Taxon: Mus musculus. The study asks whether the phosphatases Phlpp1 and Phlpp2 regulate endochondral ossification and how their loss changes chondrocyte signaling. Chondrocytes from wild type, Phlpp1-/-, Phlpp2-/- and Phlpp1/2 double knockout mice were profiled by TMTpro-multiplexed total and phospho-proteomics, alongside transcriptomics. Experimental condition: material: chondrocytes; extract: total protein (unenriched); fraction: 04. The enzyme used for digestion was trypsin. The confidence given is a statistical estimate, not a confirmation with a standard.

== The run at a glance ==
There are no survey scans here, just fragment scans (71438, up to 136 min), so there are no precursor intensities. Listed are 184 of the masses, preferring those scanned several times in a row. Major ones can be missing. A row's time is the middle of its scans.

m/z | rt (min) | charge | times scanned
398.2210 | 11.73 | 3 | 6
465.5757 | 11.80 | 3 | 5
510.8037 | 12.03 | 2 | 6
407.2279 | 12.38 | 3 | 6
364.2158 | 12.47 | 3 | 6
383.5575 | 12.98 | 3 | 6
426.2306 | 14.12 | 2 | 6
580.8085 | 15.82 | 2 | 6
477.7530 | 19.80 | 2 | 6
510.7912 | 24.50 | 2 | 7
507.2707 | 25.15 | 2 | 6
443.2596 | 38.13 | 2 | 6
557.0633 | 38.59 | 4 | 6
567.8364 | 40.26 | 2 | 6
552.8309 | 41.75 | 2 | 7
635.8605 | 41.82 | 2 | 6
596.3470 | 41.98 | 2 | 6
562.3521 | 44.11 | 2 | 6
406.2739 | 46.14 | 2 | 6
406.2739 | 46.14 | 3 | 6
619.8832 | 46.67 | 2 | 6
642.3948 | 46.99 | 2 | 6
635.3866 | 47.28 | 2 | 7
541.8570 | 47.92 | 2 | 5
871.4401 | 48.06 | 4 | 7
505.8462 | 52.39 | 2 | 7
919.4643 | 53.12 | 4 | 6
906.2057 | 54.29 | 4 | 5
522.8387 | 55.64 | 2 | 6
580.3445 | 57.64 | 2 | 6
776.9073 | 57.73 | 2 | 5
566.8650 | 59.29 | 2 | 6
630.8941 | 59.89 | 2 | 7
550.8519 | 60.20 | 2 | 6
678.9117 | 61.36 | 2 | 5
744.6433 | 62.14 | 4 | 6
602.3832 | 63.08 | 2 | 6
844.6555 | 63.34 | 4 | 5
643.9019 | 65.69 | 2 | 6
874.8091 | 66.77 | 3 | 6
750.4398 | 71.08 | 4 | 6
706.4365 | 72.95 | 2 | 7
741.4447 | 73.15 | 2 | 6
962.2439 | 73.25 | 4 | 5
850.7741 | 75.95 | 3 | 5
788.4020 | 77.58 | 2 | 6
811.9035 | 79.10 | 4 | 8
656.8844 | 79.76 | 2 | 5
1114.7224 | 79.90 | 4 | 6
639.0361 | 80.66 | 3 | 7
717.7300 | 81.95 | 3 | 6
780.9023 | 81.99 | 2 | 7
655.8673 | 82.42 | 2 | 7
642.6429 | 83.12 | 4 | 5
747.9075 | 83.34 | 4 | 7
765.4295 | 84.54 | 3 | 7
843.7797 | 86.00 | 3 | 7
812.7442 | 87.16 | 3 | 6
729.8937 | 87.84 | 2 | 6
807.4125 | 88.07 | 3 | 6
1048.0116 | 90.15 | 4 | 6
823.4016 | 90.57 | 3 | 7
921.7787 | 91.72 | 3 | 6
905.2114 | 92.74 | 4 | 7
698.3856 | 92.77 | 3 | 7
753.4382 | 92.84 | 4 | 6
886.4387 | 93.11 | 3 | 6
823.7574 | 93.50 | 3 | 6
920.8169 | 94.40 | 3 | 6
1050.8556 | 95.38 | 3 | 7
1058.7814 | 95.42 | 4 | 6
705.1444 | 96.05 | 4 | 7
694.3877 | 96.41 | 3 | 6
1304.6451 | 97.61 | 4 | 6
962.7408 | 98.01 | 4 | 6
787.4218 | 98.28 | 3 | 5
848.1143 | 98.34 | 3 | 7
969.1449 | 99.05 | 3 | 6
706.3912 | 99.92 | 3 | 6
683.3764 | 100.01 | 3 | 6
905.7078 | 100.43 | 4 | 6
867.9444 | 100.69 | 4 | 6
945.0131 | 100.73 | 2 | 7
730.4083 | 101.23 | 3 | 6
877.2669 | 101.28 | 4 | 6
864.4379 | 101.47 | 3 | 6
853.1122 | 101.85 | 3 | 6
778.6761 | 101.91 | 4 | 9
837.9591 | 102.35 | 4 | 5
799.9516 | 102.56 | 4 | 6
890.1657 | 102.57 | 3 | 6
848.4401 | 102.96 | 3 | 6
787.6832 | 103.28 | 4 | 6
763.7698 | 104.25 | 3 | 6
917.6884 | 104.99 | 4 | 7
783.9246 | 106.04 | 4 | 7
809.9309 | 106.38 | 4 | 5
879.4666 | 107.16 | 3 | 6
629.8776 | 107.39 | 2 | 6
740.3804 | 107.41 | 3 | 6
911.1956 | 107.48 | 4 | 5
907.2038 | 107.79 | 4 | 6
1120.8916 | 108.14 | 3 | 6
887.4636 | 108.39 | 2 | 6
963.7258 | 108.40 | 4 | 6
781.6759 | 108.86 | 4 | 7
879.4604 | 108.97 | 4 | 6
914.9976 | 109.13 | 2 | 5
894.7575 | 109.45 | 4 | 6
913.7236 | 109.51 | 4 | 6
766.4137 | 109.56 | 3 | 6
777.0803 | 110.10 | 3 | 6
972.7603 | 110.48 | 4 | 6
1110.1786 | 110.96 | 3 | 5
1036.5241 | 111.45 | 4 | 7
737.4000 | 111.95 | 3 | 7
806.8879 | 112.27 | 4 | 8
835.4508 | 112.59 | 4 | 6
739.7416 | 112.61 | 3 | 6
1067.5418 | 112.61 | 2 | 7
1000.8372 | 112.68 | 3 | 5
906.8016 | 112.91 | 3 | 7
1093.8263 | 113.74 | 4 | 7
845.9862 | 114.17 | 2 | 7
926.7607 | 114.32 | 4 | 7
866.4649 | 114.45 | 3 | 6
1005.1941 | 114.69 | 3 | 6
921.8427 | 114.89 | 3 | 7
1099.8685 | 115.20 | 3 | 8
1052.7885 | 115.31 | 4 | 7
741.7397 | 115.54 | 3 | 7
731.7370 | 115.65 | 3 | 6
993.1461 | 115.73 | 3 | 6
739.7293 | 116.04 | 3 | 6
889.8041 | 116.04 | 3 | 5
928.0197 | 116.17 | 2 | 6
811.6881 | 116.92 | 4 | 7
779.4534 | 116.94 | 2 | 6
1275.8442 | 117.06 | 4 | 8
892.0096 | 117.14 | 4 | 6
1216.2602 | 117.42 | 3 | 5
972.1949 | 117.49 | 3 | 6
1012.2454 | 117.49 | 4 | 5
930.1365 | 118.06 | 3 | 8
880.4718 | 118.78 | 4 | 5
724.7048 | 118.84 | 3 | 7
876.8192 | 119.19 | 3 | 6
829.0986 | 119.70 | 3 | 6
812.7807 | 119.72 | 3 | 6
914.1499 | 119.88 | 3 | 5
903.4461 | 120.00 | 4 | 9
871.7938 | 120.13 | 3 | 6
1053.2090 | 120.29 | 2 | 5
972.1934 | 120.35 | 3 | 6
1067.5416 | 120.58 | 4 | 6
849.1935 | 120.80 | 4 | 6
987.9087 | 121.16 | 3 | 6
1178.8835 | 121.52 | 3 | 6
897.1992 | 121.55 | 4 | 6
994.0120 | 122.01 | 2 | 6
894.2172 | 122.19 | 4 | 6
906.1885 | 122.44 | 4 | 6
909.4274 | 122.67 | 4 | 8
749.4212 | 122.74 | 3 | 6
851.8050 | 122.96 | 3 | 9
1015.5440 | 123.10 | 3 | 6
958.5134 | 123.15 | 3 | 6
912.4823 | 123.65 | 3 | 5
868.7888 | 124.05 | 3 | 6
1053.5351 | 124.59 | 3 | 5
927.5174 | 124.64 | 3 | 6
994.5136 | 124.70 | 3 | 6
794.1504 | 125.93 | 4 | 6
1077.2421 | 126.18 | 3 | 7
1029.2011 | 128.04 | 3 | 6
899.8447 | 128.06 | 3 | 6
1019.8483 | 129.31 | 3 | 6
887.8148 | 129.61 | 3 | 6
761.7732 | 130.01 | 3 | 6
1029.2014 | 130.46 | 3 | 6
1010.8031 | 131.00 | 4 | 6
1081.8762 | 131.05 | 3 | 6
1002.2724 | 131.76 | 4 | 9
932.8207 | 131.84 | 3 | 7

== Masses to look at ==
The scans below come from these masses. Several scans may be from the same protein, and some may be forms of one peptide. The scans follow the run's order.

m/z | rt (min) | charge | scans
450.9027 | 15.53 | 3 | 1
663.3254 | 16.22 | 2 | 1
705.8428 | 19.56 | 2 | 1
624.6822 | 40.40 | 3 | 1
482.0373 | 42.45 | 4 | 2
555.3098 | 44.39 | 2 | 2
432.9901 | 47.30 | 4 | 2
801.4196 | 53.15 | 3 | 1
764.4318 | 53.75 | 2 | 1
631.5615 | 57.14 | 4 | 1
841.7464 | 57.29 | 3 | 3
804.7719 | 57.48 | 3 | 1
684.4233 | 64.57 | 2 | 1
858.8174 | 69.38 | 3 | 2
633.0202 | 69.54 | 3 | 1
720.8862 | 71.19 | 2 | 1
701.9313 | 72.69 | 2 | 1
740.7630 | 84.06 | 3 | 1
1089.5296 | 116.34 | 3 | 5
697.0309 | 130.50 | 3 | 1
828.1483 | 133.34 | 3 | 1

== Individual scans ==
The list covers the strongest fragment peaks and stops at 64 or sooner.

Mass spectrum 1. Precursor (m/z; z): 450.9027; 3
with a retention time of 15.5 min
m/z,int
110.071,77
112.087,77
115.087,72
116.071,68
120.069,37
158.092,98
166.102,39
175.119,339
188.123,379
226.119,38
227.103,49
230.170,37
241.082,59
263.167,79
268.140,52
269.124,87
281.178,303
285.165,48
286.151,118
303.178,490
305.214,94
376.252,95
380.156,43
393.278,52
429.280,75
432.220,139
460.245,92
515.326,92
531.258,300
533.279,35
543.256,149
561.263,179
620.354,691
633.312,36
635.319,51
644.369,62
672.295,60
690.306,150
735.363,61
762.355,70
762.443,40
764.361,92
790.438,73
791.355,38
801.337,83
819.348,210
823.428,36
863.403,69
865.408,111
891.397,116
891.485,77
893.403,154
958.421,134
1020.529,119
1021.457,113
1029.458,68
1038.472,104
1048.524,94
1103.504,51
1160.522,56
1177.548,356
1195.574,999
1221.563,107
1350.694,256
Rank 1: [TMTpro]-AREEEEQR 99%
Protein: Nexilin (Nexn, Q7TPW1)
Fragment matches: 112.087 is immonium R-NH3, 158.092 is y1-NH3+, 175.119 is y1+, 285.165 is y2-H2O+, 286.151 is y2-NH3+, 303.178 is y2+, 305.214 is cleaved tag, 376.252 is b1+, 432.220 is y3+, 460.245 is b5++, 515.326 is b2-NH3+, 543.256 is y4-H2O+, 561.263 is y4+, 644.369 is b3-NH3+, 672.295 is y5-H2O+, 690.306 is y5+, 762.443 is a4+, 790.438 is b4+, 801.337 is y6-H2O+, 819.348 is y6+, 958.421 is y7-NH3+, 1020.529 is a6+, 1048.524 is b6+, 1350.694 is precursor+

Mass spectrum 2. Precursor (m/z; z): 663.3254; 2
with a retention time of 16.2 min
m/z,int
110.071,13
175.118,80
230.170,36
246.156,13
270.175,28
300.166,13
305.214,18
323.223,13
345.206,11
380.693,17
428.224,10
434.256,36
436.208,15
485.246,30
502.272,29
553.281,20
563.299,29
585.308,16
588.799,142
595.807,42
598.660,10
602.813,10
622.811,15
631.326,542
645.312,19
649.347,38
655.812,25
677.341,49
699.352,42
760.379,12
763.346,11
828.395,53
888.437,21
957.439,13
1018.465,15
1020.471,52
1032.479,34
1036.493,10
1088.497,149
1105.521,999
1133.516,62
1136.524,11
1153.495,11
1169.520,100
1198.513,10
Rank 1: [TMTpro]-EENM[Oxidation]QQAR 90%
Protein: Gamma-taxilin (Txlng, Q8BHN1)
Fragment matches: 175.118 is y1+, 246.156 is y2+, 305.214 is cleaved tag, 434.256 is b1+, 485.246 is y4-NH3+, 502.272 is y4+, 563.299 is b2+, 585.308 is y5-CH4SO+, 631.326 is precursor-CH4SO++, 649.347 is a3+, 677.341 is b3+, 699.352 is y6-CH4SO+, 760.379 is b4-CH4SO+, 763.346 is y6+, 828.395 is y7-CH4SO+, 888.437 is b5-CH4SO+, 1133.516 is b7-H2O+

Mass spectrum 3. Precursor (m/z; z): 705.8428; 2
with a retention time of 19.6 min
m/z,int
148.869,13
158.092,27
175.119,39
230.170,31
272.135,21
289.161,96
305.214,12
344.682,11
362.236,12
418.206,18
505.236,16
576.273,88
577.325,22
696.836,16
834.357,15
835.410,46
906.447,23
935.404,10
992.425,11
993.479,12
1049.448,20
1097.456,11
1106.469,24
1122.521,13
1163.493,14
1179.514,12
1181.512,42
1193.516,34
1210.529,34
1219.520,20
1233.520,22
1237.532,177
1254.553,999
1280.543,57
Rank 1: [TMTpro]-GGGTEEASEGGR 99%
Protein: Gamma-taxilin (Txlng, Q8BHN1)
Fragment matches: 158.092 is y1-NH3+, 175.119 is y1+, 272.135 is y3-NH3+, 289.161 is y3+, 305.214 is cleaved tag, 362.236 is b1+, 418.206 is y4+, 505.236 is y5+, 576.273 is y6+, 577.325 is b4+, 696.836 is precursor-H2O++, 834.357 is y8+, 835.410 is b6+, 906.447 is b7+, 935.404 is y9+, 992.425 is y10+, 993.479 is b8+, 1049.448 is y11+, 1122.521 is b9+

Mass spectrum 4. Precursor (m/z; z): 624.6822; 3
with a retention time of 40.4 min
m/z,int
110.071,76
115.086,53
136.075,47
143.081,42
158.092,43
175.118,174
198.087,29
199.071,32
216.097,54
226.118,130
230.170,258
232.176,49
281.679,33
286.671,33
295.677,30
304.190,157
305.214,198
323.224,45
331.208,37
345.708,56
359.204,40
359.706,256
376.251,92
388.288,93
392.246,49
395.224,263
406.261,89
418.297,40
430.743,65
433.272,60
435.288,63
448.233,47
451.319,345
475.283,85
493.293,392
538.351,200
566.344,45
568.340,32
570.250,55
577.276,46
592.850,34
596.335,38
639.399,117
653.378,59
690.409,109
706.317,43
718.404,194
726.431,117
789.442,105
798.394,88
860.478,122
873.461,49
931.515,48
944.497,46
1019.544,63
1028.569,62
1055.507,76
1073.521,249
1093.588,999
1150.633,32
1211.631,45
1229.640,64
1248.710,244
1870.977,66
Rank 1: [TMTpro]-TSPQAAASQSTSK[TMTpro] 99%
Protein: Transmembrane protein 131 (Tmem131, O70472)
Fragment matches: 305.214 is cleaved tag, 406.261 is b1+, 451.319 is y1+, 475.283 is b2-H2O+, 493.293 is b2+, 538.351 is y2+, 639.399 is y3+, 690.409 is a4+, 718.404 is b4+, 726.431 is y4+, 789.442 is b5+, 860.478 is b6+, 931.515 is b7+

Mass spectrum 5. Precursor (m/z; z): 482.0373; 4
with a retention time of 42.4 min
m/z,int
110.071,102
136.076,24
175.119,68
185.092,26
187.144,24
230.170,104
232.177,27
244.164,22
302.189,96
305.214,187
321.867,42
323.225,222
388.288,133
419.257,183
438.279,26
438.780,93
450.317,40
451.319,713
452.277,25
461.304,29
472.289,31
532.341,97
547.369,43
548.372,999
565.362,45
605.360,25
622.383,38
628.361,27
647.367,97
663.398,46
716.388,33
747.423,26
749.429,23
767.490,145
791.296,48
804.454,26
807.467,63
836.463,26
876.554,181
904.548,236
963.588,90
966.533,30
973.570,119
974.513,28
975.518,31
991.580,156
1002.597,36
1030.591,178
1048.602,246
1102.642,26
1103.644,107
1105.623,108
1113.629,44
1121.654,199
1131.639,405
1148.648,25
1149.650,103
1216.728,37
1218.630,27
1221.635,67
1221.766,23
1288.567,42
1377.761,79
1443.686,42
Rank 1: [TMTpro]-NFNRALELNPK[TMTpro] selected as M+1 98%
Protein: Protein O-mannosyl-transferase TMTC3 (Tmtc3, Q8BRH0)
Fragment matches: 305.214 is cleaved tag, 419.257 is b1+, 451.319 is y1+, 548.372 is y2+, 836.463 is b4+, 904.548 is y5+, 1002.597 is b6-H2O+, 1131.639 is b7-H2O+, 1149.650 is b7+

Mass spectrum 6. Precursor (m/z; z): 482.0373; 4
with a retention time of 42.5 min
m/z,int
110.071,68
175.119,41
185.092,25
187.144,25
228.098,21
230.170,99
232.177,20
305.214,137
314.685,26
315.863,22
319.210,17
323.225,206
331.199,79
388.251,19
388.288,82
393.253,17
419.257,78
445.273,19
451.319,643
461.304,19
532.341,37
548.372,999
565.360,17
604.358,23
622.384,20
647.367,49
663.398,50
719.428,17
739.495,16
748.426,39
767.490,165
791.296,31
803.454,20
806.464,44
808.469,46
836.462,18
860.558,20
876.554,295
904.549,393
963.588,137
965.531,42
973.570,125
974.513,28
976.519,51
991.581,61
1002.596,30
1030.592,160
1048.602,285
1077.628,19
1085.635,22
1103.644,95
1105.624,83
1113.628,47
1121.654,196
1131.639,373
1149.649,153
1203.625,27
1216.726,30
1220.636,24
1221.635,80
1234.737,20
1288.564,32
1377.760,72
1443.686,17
Rank 1: [TMTpro]-NFNRALELNPK[TMTpro] selected as M+1 95%
Protein: Protein O-mannosyl-transferase TMTC3 (Tmtc3, Q8BRH0)
Fragment matches: 305.214 is cleaved tag, 388.251 is y4++, 419.257 is b1+, 451.319 is y1+, 548.372 is y2+, 808.469 is a4+, 836.462 is b4+, 904.549 is y5+, 1002.596 is b6-H2O+, 1131.639 is b7-H2O+, 1149.649 is b7+

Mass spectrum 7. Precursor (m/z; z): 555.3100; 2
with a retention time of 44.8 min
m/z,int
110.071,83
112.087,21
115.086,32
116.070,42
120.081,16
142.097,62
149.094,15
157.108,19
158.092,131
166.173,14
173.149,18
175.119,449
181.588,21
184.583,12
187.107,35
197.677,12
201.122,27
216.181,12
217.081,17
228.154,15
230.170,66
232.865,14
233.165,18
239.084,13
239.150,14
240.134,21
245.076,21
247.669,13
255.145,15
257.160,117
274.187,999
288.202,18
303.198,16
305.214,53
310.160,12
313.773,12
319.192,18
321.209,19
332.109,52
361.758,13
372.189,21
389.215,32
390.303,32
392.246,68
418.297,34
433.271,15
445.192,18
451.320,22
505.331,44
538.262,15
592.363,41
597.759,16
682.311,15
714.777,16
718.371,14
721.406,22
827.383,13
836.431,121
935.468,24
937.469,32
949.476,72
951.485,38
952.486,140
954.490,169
Rank 1: [TMTpro]-SLSEDVR 98%
Protein: Transmembrane protein 131 (Tmem131, O70472)
Fragment matches: 112.087 is immonium R-NH3, 157.108 is y1-H2O+, 158.092 is y1-NH3+, 175.119 is y1+, 201.122 is int(LS), 217.081 is int(SE), 245.076 is int(ED), 257.160 is y2-NH3+, 274.187 is y2+, 305.214 is cleaved tag, 332.109 is int(SED), 372.189 is y3-NH3+, 389.215 is y3+, 392.246 is b1+, 445.192 is int(LSED), 505.331 is b2+, 592.363 is b3+, 718.371 is y6+, 721.406 is b4+, 836.431 is b5+

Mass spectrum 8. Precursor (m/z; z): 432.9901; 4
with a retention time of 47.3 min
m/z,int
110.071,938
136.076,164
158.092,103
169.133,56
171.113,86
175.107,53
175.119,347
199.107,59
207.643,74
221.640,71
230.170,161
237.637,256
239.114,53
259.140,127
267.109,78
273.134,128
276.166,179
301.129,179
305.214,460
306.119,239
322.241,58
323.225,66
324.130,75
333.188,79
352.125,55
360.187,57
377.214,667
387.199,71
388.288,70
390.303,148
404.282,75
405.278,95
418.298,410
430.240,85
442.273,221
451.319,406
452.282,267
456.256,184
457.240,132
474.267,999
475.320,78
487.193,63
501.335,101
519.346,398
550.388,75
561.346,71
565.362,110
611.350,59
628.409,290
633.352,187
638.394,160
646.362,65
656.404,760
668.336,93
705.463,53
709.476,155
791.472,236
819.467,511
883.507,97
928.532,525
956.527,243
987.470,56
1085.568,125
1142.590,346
Rank 1: [TMTpro]-LTHYHEGLPTTR 99%
Protein: Multifunctional procollagen lysine hydroxylase and glycosyltransferase LH3 (Plod3, Q9R0E1)
Fragment matches: 110.071 is immonium H, 136.076 is immonium Y, 158.092 is y1-NH3+, 171.113 is int(GL), 175.119 is y1+, 199.107 is int(PT), 237.637 is y4++, 239.114 is int(TH), 259.140 is y2-NH3+, 267.109 is int(HE), 273.134 is int(HY-CO), 276.166 is y2+, 301.129 is int(HY), 305.214 is cleaved tag, 306.119 is int(HEG-H2O), 324.130 is int(HEG), 360.187 is y3-NH3+, 377.214 is y3+, 390.303 is a1+, 418.298 is b1+, 456.256 is y4-H2O+, 457.240 is y4-NH3+, 474.267 is y4+, 487.193 is int(YHEG), 501.335 is b2-H2O+, 519.346 is b2+, 628.409 is a3+, 638.394 is b3-H2O+, 656.404 is b3+, 791.472 is a4+, 819.467 is b4+, 928.532 is a5+, 956.527 is b5+, 1085.568 is b6+, 1142.590 is b7+

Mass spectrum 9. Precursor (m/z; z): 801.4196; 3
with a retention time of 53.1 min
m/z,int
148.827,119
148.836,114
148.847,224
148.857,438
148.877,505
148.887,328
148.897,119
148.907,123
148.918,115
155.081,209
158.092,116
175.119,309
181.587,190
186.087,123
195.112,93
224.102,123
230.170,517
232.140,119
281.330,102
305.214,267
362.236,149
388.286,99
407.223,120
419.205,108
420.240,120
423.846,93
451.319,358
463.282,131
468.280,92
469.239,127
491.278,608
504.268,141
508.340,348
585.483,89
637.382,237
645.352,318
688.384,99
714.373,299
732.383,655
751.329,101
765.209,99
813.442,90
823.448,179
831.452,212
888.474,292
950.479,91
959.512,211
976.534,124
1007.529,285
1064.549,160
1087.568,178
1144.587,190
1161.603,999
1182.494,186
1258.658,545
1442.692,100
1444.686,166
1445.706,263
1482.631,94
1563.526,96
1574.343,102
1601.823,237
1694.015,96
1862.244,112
Rank 1: [TMTpro]-GEPGSVGAQGPPGPSGEEGK[TMTpro] 99%
Protein: Collagen alpha-2(I) chain (Col1a2, Q01149)
Fragment matches: 155.081 is int(PG), 158.092 is int(QG-CO), 186.087 is int(QG), 195.112 is int(PP), 305.214 is cleaved tag, 362.236 is b1+, 451.319 is y1+, 463.282 is a2+, 469.239 is int(PGSVGA), 491.278 is b2+, 504.268 is y7++, 508.340 is y2+, 637.382 is y3+, 645.352 is b4+, 714.373 is b5-H2O+, 732.383 is b5+, 813.442 is b6-H2O+, 823.448 is y5+, 831.452 is b6+, 888.474 is b7+, 959.512 is b8+, 1007.529 is y7+, 1064.549 is y8+, 1087.568 is b9+, 1144.587 is b10+, 1161.603 is y9+, 1258.658 is y10+

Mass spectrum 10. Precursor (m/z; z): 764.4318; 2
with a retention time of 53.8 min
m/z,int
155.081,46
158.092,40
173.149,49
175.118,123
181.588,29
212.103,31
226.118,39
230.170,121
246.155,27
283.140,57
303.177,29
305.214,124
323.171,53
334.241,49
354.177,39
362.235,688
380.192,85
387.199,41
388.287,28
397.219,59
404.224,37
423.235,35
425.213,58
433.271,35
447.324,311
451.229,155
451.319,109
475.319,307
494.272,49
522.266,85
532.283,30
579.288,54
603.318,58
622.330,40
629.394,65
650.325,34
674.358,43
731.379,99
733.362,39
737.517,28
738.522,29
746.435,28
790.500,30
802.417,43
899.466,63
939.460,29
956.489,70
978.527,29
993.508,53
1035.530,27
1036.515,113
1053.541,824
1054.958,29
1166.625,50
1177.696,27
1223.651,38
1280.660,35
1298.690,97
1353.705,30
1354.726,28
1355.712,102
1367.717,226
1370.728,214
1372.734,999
Rank 1: [TMTpro]-GIPGPAGAAGATGAR 99%
Protein: Collagen alpha-2(I) chain (Col1a2, Q01149)
Fragment matches: 155.081 is int(PG), 158.092 is y1-NH3+, 175.118 is y1+, 226.118 is int(GPA), 246.155 is y2+, 283.140 is int(GPAG), 303.177 is y3+, 305.214 is cleaved tag, 323.171 is int(PGPA), 334.241 is a1+, 362.235 is b1+, 380.192 is int(PGPAG), 387.199 is y4-NH3+, 404.224 is y4+, 425.213 is int(PAGAAG), 447.324 is a2+, 451.229 is int(PGPAGA), 475.319 is b2+, 532.283 is y6+, 603.318 is y7+, 629.394 is b4+, 674.358 is y8+, 731.379 is y9+, 802.417 is y10+, 899.466 is y11+, 939.460 is y12-NH3+, 956.489 is y12+, 1035.530 is y13-H2O+, 1036.515 is y13-NH3+, 1053.541 is y13+, 1166.625 is y14+

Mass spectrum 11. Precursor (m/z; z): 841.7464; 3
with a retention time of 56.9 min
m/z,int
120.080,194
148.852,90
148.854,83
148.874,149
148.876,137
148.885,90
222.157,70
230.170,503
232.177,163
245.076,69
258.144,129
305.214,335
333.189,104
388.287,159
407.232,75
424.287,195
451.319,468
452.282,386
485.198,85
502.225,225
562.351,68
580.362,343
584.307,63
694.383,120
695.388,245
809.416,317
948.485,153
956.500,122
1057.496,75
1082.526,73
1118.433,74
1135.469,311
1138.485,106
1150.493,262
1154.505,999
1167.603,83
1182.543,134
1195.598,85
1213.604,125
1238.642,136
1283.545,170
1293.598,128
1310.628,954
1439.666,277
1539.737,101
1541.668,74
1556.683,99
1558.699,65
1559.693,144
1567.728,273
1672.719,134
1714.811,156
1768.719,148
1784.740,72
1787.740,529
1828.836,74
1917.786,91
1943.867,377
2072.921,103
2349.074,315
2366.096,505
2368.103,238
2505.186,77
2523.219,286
Rank 1: [TMTpro]-FQNDRTEDEQFNDEK[TMTpro] 99%
Protein: Calcium-binding protein 39 (Cab39, Q06138)
Fragment matches: 120.080 is immonium F, 245.076 is int(ED), 305.214 is cleaved tag, 424.287 is a1+, 451.319 is y1+, 452.282 is b1+, 502.225 is int(DRTE), 562.351 is y2-H2O+, 580.362 is y2+, 694.383 is b3+, 695.388 is y3+, 809.416 is b4+, 948.485 is b5-NH3+, 956.500 is y5+, 1167.603 is a7+, 1195.598 is b7+, 1213.604 is y7+, 1293.598 is b8-NH3+, 1310.628 is b8+, 1439.666 is b9+, 1539.737 is a10+, 1567.728 is b10+, 1714.811 is b11+, 1828.836 is b12+, 1943.867 is b13+, 2072.921 is b14+, 2523.219 is precursor+

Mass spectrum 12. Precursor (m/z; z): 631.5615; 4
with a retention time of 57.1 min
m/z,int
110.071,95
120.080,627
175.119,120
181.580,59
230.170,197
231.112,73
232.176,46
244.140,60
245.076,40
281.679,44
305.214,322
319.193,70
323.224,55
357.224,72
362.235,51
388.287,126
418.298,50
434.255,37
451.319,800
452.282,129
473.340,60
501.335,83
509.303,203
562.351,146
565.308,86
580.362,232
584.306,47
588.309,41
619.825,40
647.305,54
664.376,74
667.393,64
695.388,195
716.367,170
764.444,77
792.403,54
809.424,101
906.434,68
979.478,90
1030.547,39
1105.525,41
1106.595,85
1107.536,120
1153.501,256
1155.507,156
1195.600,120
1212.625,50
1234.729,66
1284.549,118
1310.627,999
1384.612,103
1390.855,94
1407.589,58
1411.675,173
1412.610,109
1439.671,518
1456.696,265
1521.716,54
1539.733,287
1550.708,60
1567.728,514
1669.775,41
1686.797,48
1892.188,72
Same neutral mass as scan 11, at another charge and at about the same time. Recurring here: that scan's b1+, b7+, b8+, b9+, b10+, y1+, y2+ and y3+.
Rank 1: [TMTpro]-FQNDRTEDEQFNDEK[TMTpro] 99%
Protein: Calcium-binding protein 39 (Cab39, Q06138)
Fragment matches: 120.080 is immonium F, 245.076 is int(ED), 281.679 is y2-H2O++, 305.214 is cleaved tag, 451.319 is y1+, 452.282 is b1+, 562.351 is y2-H2O+, 580.362 is y2+, 647.305 is b8-NH3++, 695.388 is y3+, 792.403 is y4-NH3+, 1195.600 is b7+, 1310.627 is b8+, 1411.675 is a9+, 1439.671 is b9+, 1539.733 is a10+, 1550.708 is b10-NH3+, 1567.728 is b10+

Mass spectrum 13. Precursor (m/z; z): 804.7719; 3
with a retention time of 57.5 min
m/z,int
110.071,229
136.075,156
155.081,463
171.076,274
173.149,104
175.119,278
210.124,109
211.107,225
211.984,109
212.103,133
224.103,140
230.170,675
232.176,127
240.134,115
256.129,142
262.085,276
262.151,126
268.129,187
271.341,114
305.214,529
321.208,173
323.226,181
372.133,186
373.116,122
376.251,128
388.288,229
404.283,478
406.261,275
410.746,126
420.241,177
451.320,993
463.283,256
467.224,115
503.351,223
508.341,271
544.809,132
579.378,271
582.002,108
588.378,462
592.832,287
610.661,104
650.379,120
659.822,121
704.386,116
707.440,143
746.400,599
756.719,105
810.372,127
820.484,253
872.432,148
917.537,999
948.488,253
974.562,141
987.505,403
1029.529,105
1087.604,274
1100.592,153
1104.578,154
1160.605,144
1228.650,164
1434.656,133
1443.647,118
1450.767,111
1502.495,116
Rank 1: [TMTpro]-TGP[Oxidation]P[Oxidation]GPSGIAGPP[Oxidation]GPP[Oxidation]GAAGK[TMTpro] 70%; none of these 30%
Protein: Collagen alpha-2(I) chain (Col1a2, Q01149), if the peptide is right
Fragment matches: 268.129 is int(P[Oxidation]GP), 305.214 is cleaved tag, 406.261 is b1+, 410.746 is y6++, 451.320 is y1+, 463.283 is b2+, 467.224 is int(PP[Oxidation]GAAG), 508.341 is y2+, 579.378 is y3+, 592.832 is y10++, 707.440 is y5+, 746.400 is b5+, 820.484 is y6+, 917.537 is y7+, 974.562 is y8+, 987.505 is b8+, 1087.604 is y9+, 1100.592 is b9+, 1228.650 is b11+

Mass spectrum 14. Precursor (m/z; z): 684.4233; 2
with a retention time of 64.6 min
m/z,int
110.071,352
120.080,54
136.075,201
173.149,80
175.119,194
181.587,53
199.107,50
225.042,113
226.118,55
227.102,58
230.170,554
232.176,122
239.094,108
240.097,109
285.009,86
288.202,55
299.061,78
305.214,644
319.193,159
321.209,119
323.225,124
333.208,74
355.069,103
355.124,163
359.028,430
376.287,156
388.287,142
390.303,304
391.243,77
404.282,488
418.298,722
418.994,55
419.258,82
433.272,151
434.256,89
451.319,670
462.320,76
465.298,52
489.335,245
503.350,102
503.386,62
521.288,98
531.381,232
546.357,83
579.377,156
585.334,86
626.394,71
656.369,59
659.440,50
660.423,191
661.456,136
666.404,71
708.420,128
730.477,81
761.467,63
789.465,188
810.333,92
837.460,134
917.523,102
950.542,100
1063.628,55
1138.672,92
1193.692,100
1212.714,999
Rank 1: [TMTpro]-LLGAEEK[TMTpro] 55%; none of these 45%
Fragment matches: 305.214 is cleaved tag, 390.303 is a1+, 418.298 is b1+, 451.319 is y1+, 503.386 is a2+, 531.381 is b2+, 659.440 is b4+, 837.460 is y5+, 917.523 is b6+, 950.542 is y6+

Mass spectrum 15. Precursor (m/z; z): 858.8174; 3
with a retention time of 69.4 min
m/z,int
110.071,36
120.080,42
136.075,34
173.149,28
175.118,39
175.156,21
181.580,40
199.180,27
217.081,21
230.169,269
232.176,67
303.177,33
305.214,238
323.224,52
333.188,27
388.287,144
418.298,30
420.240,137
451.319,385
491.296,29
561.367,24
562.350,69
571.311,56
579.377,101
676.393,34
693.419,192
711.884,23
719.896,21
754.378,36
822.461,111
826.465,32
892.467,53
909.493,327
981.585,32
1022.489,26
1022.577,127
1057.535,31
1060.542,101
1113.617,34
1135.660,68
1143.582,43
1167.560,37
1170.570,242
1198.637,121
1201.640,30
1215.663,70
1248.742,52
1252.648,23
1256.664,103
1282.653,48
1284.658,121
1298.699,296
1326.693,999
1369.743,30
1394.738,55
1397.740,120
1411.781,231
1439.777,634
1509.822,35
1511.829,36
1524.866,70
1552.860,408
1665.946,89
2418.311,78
Rank 1: [TMTpro]-DK[TMTpro]EC[Carbamidomethyl]GQLLISENQK[TMTpro] 99%
Protein: PHD finger protein 6 (Phf6, Q9D4J7)
Fragment matches: 217.081 is int(SE), 305.214 is cleaved tag, 420.240 is b1+, 451.319 is y1+, 491.296 is b3++, 561.367 is y2-H2O+, 562.350 is y2-NH3+, 571.311 is b4++, 579.377 is y2+, 676.393 is y3-NH3+, 693.419 is y3+, 711.884 is b7-NH3++, 822.461 is y4+, 892.467 is y5-NH3+, 909.493 is y5+, 981.585 is b3+, 1022.577 is y6+, 1135.660 is y7+, 1198.637 is b5+, 1248.742 is y8+, 1298.699 is a6+, 1326.693 is b6+, 1411.781 is a7+, 1439.777 is b7+, 1524.866 is a8+, 1552.860 is b8+, 1665.946 is b9+

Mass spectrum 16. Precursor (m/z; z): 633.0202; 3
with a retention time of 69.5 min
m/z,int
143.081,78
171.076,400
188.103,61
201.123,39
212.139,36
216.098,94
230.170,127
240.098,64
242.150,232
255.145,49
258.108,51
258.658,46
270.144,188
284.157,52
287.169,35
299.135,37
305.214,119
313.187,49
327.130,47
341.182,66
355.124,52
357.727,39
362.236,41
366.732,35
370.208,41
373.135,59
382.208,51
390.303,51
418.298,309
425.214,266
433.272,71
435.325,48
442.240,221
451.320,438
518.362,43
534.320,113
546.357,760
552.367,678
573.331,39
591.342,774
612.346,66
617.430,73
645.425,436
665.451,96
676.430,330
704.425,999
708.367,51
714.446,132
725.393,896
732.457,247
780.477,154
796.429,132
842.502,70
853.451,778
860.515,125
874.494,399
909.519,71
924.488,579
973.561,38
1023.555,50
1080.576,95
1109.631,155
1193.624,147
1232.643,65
Rank 1: [TMTpro]-GATGLP[Oxidation]GVAGAP[Oxidation]GLP[Oxidation]GPR 75%; none of these 25%
Protein: Collagen alpha-2(I) chain (Col1a2, Q01149), if the peptide is right
Fragment matches: 143.081 is int(P[Oxidation]G-CO), 171.076 is int(P[Oxidation]G), 255.145 is y2-NH3+, 270.144 is int(P[Oxidation]GV), 284.157 is int(GLP[Oxidation]), 299.135 is int(GAP[Oxidation]G), 305.214 is cleaved tag, 341.182 is int(GLP[Oxidation]G), 362.236 is b1+, 425.214 is y4-NH3+, 433.272 is b2+, 442.240 is y4+, 534.320 is b3+, 573.331 is b4-H2O+, 591.342 is b4+, 612.346 is y6+, 676.430 is a5+, 704.425 is b5+, 708.367 is y7-NH3+, 725.393 is y7+, 796.429 is y8+, 853.451 is y9+, 874.494 is b7+, 924.488 is y10+, 973.561 is b8+, 1023.555 is y11+, 1080.576 is y12+, 1193.624 is y13+

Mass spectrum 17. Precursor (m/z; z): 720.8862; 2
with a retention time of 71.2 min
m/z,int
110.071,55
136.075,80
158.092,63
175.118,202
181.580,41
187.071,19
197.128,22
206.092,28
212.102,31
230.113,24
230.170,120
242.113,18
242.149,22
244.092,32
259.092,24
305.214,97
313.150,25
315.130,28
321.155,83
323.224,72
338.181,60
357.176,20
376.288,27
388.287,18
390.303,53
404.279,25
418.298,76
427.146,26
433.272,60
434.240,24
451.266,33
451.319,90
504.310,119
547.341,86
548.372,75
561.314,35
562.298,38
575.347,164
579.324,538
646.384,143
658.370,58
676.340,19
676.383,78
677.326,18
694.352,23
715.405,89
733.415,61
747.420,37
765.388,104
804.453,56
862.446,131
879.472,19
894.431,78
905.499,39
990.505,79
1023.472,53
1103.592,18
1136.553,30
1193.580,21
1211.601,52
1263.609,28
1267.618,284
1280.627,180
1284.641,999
Rank 1: [TMTpro]-LEEADQLYR 99%
Protein: Protein O-mannosyl-transferase TMTC3 (Tmtc3, Q8BRH0)
Fragment matches: 136.075 is immonium Y, 158.092 is y1-NH3+, 175.118 is y1+, 305.214 is cleaved tag, 315.130 is int(ADQ), 321.155 is y2-NH3+, 338.181 is y2+, 357.176 is int(DQL), 390.303 is a1+, 418.298 is b1+, 434.240 is y3-NH3+, 451.266 is y3+, 547.341 is b2+, 561.314 is y4-H2O+, 562.298 is y4-NH3+, 579.324 is y4+, 658.370 is b3-H2O+, 676.340 is y5-H2O+, 676.383 is b3+, 677.326 is y5-NH3+, 694.352 is y5+, 747.420 is b4+, 765.388 is y6+, 862.446 is b5+, 894.431 is y7+, 990.505 is b6+, 1023.472 is y8+, 1103.592 is b7+

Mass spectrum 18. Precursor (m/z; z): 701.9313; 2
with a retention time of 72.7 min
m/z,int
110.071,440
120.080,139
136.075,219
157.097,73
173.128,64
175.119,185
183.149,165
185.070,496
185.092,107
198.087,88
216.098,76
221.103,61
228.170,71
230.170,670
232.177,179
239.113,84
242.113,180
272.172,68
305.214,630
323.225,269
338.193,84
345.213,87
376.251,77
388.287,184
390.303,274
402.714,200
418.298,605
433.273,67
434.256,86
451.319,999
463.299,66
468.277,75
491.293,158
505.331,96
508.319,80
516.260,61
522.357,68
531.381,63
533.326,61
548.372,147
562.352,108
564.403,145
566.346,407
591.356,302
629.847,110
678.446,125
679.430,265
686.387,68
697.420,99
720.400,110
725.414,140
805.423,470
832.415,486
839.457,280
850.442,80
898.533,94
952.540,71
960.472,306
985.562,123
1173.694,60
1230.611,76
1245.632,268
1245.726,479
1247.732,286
Rank 1: [TMTpro]-ISGYNIK[TMTpro] 99%
Protein: E3 ubiquitin-protein ligase UBR1 (Ubr1, O70481)
Fragment matches: 136.075 is immonium Y, 305.214 is cleaved tag, 390.303 is a1+, 418.298 is b1+, 451.319 is y1+, 505.331 is b2+, 562.352 is b3+, 564.403 is y2+, 678.446 is y3+, 697.420 is a4+, 725.414 is b4+, 839.457 is b5+, 898.533 is y5+, 952.540 is b6+, 985.562 is y6+

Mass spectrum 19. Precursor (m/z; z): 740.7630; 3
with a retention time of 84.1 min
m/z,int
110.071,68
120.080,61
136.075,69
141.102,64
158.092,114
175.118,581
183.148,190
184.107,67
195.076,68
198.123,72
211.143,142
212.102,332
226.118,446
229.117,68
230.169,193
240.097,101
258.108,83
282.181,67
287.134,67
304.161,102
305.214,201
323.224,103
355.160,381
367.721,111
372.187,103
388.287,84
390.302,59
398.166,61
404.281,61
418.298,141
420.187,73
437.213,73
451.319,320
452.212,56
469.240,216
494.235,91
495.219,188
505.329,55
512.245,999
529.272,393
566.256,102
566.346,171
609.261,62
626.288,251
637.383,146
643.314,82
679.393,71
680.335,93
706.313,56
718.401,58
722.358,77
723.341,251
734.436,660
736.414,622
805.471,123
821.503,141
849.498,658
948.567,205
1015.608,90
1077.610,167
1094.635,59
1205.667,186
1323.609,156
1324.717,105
Rank 1: [TMTpro]-ISSSGIVEQPLAPADK[TMTpro] 99%
Protein: Protein O-mannosyl-transferase TMTC3 (Tmtc3, Q8BRH0)
Fragment matches: 282.181 is int(PLA), 305.214 is cleaved tag, 355.160 is int(EQP), 367.721 is y4++, 390.302 is a1+, 418.298 is b1+, 451.319 is y1+, 505.329 is b2+, 566.346 is y2+, 637.383 is y3+, 679.393 is b4+, 718.401 is b5-H2O+, 734.436 is y4+, 736.414 is b5+, 805.471 is y5+, 821.503 is a6+, 849.498 is b6+, 948.567 is b7+, 1015.608 is y7+, 1077.610 is b8+, 1205.667 is b9+

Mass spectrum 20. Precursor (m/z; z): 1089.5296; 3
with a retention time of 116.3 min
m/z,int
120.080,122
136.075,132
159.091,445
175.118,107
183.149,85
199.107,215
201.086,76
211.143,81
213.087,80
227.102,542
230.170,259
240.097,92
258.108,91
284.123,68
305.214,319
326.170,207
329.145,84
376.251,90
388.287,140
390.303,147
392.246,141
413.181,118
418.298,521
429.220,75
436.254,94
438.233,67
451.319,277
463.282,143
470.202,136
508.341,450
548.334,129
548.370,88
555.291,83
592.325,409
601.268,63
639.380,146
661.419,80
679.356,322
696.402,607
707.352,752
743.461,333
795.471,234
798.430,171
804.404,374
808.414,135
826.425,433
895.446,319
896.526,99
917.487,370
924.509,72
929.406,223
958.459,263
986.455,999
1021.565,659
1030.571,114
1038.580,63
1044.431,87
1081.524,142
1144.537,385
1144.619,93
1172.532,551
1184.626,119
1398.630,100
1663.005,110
Rank 1: [TMTpro]-SAESFC[Carbamidomethyl]WPEWGLAEQYPEVGMGK[TMTpro] 99%
Protein: Multifunctional procollagen lysine hydroxylase and glycosyltransferase LH3 (Plod3, Q9R0E1)
Fragment matches: 120.080 is immonium F, 136.075 is immonium Y, 159.091 is immonium W, 199.107 is int(PE-CO), 201.086 is int(AE), 227.102 is int(PE), 240.097 is int(EQ-H2O), 258.108 is int(EQ), 305.214 is cleaved tag, 326.170 is int(PEV), 329.145 is int(AEQ), 392.246 is b1+, 413.181 is int(WPE), 451.319 is y1+, 463.282 is b2+, 470.202 is int(PEWG), 508.341 is y2+, 592.325 is b3+, 639.380 is y3+, 679.356 is b4+, 696.402 is y4+, 795.471 is y5+, 798.430 is a5+, 808.414 is b5-H2O+, 826.425 is b5+, 924.509 is y6+, 958.459 is a6+, 986.455 is b6+, 1021.565 is y7+, 1144.537 is a7+, 1172.532 is b7+, 1184.626 is y8+, 1398.630 is b9+

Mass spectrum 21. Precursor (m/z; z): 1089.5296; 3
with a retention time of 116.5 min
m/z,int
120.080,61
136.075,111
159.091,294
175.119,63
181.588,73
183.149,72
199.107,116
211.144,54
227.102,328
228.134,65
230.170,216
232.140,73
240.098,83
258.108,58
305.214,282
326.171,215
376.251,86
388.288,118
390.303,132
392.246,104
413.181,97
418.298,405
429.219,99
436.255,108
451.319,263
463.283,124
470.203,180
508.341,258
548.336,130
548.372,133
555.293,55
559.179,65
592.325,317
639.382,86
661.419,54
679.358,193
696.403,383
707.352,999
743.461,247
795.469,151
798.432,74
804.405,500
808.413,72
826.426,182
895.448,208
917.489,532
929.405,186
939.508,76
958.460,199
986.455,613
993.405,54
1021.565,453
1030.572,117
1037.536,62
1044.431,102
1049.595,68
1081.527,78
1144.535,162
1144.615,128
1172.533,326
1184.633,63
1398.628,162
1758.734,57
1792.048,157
Same precursor as scan 20 and at about the same time. The peaks in common include scan 20's b9+, y1+, y2+, y3+, y4+, y5+, y7+ and y8+.
Rank 1: [TMTpro]-SAESFC[Carbamidomethyl]WPEWGLAEQYPEVGMGK[TMTpro] 99%
Protein: Multifunctional procollagen lysine hydroxylase and glycosyltransferase LH3 (Plod3, Q9R0E1)
Fragment matches: 120.080 is immonium F, 136.075 is immonium Y, 159.091 is immonium W, 305.214 is cleaved tag, 326.171 is int(PEV), 392.246 is b1+, 413.181 is int(WPE), 451.319 is y1+, 463.283 is b2+, 470.203 is int(PEWG), 508.341 is y2+, 592.325 is b3+, 639.382 is y3+, 679.358 is b4+, 696.403 is y4+, 795.469 is y5+, 798.432 is a5+, 808.413 is b5-H2O+, 826.426 is b5+, 958.460 is a6+, 986.455 is b6+, 1021.565 is y7+, 1144.535 is a7+, 1172.533 is b7+, 1184.633 is y8+, 1398.628 is b9+

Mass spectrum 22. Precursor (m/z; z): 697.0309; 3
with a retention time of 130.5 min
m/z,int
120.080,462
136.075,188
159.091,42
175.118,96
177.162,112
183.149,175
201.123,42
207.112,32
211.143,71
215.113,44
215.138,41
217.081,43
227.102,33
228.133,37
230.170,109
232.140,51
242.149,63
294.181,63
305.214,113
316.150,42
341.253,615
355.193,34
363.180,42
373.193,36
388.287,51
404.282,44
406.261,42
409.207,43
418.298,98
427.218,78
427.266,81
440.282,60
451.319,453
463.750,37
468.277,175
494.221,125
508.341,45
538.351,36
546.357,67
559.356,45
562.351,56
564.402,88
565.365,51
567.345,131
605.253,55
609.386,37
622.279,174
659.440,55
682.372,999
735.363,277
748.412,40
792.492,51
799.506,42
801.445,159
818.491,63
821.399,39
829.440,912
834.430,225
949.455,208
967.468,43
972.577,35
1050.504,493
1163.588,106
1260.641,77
Rank 1: [TMTpro]-YVDFPITDVLQMMGR 99%
Protein: Activating signal cointegrator 1 complex subunit 3 (Ascc3, E9PZJ8)
Fragment matches: 120.080 is immonium F, 136.075 is immonium Y, 175.118 is y1+, 183.149 is int(PI-CO), 211.143 is int(PI), 215.113 is y2-NH3+, 215.138 is int(IT), 217.081 is int(TD), 232.140 is y2+, 242.149 is int(LQ), 305.214 is cleaved tag, 316.150 is int(TDV), 363.180 is y3+, 409.207 is y7-NH3++, 427.218 is int(PITD), 440.282 is a1+, 468.277 is b1+, 494.221 is y4+, 567.345 is b2+, 605.253 is y5-NH3+, 622.279 is y5+, 682.372 is b3+, 735.363 is y6+, 801.445 is a4+, 829.440 is b4+, 834.430 is y7+, 949.455 is y8+, 1050.504 is y9+, 1163.588 is y10+, 1260.641 is y11+

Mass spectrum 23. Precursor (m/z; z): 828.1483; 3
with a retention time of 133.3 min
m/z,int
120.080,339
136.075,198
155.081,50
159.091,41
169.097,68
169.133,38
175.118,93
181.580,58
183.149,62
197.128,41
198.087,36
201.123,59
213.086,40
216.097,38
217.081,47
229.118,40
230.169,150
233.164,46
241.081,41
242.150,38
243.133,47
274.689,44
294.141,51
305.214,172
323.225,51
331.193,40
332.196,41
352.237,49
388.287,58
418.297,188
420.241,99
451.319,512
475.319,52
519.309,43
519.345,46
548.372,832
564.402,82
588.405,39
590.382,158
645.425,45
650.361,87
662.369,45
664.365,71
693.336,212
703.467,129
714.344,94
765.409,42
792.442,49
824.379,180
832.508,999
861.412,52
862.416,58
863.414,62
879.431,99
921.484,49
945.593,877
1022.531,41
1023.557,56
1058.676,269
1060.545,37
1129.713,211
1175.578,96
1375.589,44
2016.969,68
Rank 1: [TMTpro]-LTALELIAFLATEEDPK[TMTpro] 99%
Protein: Activating signal cointegrator 1 complex subunit 3 (Ascc3, E9PZJ8)
Fragment matches: 120.080 is immonium F, 213.086 is int(DP), 243.133 is int(LE), 274.689 is y2++, 305.214 is cleaved tag, 332.196 is int(IAF), 418.297 is b1+, 451.319 is y1+, 519.345 is b2+, 548.372 is y2+, 590.382 is b3+, 703.467 is b4+, 792.442 is y4+, 832.508 is b5+, 921.484 is y5+, 945.593 is b6+, 1022.531 is y6+, 1058.676 is b7+, 1129.713 is b8+

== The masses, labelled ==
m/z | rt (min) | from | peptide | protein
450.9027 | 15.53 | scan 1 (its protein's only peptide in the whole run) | [TMTpro]-AREEEEQR | Nexn (rests on one peptide)
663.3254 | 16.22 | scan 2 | [TMTpro]-EENM[Oxidation]QQAR | Txlng
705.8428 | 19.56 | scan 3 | [TMTpro]-GGGTEEASEGGR | Txlng
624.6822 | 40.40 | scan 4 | [TMTpro]-TSPQAAASQSTSK[TMTpro] | Tmem131
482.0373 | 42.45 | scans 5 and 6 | [TMTpro]-NFNRALELNPK[TMTpro] selected as M+1 | Tmtc3
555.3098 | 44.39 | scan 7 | [TMTpro]-SLSEDVR | Tmem131
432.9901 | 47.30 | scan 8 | [TMTpro]-LTHYHEGLPTTR | Plod3
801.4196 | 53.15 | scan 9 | [TMTpro]-GEPGSVGAQGPPGPSGEEGK[TMTpro] | Col1a2
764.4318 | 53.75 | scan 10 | [TMTpro]-GIPGPAGAAGATGAR | Col1a2
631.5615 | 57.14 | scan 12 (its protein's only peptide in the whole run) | [TMTpro]-FQNDRTEDEQFNDEK[TMTpro] | Cab39 (rests on one peptide)
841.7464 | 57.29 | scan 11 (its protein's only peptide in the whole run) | [TMTpro]-FQNDRTEDEQFNDEK[TMTpro] | Cab39 (rests on one peptide)
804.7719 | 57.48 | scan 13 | [TMTpro]-TGP[Oxidation]P[Oxidation]GPSGIAGPP[Oxidation]GPP[Oxidation]GAAGK[TMTpro] (uncertain) | Col1a2, if the peptide is right
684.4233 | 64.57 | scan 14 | [TMTpro]-LLGAEEK[TMTpro] (uncertain) | -
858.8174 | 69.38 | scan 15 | [TMTpro]-DK[TMTpro]EC[Carbamidomethyl]GQLLISENQK[TMTpro] | Phf6
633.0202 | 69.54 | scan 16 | [TMTpro]-GATGLP[Oxidation]GVAGAP[Oxidation]GLP[Oxidation]GPR (uncertain) | Col1a2, if the peptide is right
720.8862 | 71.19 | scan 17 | [TMTpro]-LEEADQLYR | Tmtc3
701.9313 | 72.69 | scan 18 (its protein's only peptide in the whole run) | [TMTpro]-ISGYNIK[TMTpro] | Ubr1 (rests on one peptide)
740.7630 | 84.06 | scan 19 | [TMTpro]-ISSSGIVEQPLAPADK[TMTpro] | Tmtc3
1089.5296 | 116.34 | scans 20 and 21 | [TMTpro]-SAESFC[Carbamidomethyl]WPEWGLAEQYPEVGMGK[TMTpro] | Plod3
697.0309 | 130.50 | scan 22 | [TMTpro]-YVDFPITDVLQMMGR | Ascc3
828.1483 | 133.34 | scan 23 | [TMTpro]-LTALELIAFLATEEDPK[TMTpro] | Ascc3

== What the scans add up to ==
- Scans 2 and 3: 2 peptides of Gamma-taxilin (Txlng, Q8BHN1). These scans cover residues 13-24 and 224-231 of its 524 residues.
- Scans 4 and 7: 2 peptides of Transmembrane protein 131 (Tmem131, O70472). These scans cover residues 708-714 and 1243-1255 of its 1877 residues.
- Scans 5, 6, 17 and 19: 3 peptides of Protein O-mannosyl-transferase TMTC3 (Tmtc3, Q8BRH0). These scans cover residues 550-558, 624-634 and 823-838 of its 920 residues.
- Scans 8, 20 and 21: 2 peptides of Multifunctional procollagen lysine hydroxylase and glycosyltransferase LH3 (Plod3, Q9R0E1). These scans cover residues 142-164 and 718-729 of its 741 residues.
- Scans 9 and 10: 2 peptides of Collagen alpha-2(I) chain (Col1a2, Q01149). These scans cover residues 334-348 and 367-386 of its 1372 residues. Scans 13 and 16 may belong here too.
- Scans 22 and 23: 2 peptides of Activating signal cointegrator 1 complex subunit 3 (Ascc3, E9PZJ8). These scans cover residues 1571-1587 and 1676-1690 of its 2198 residues.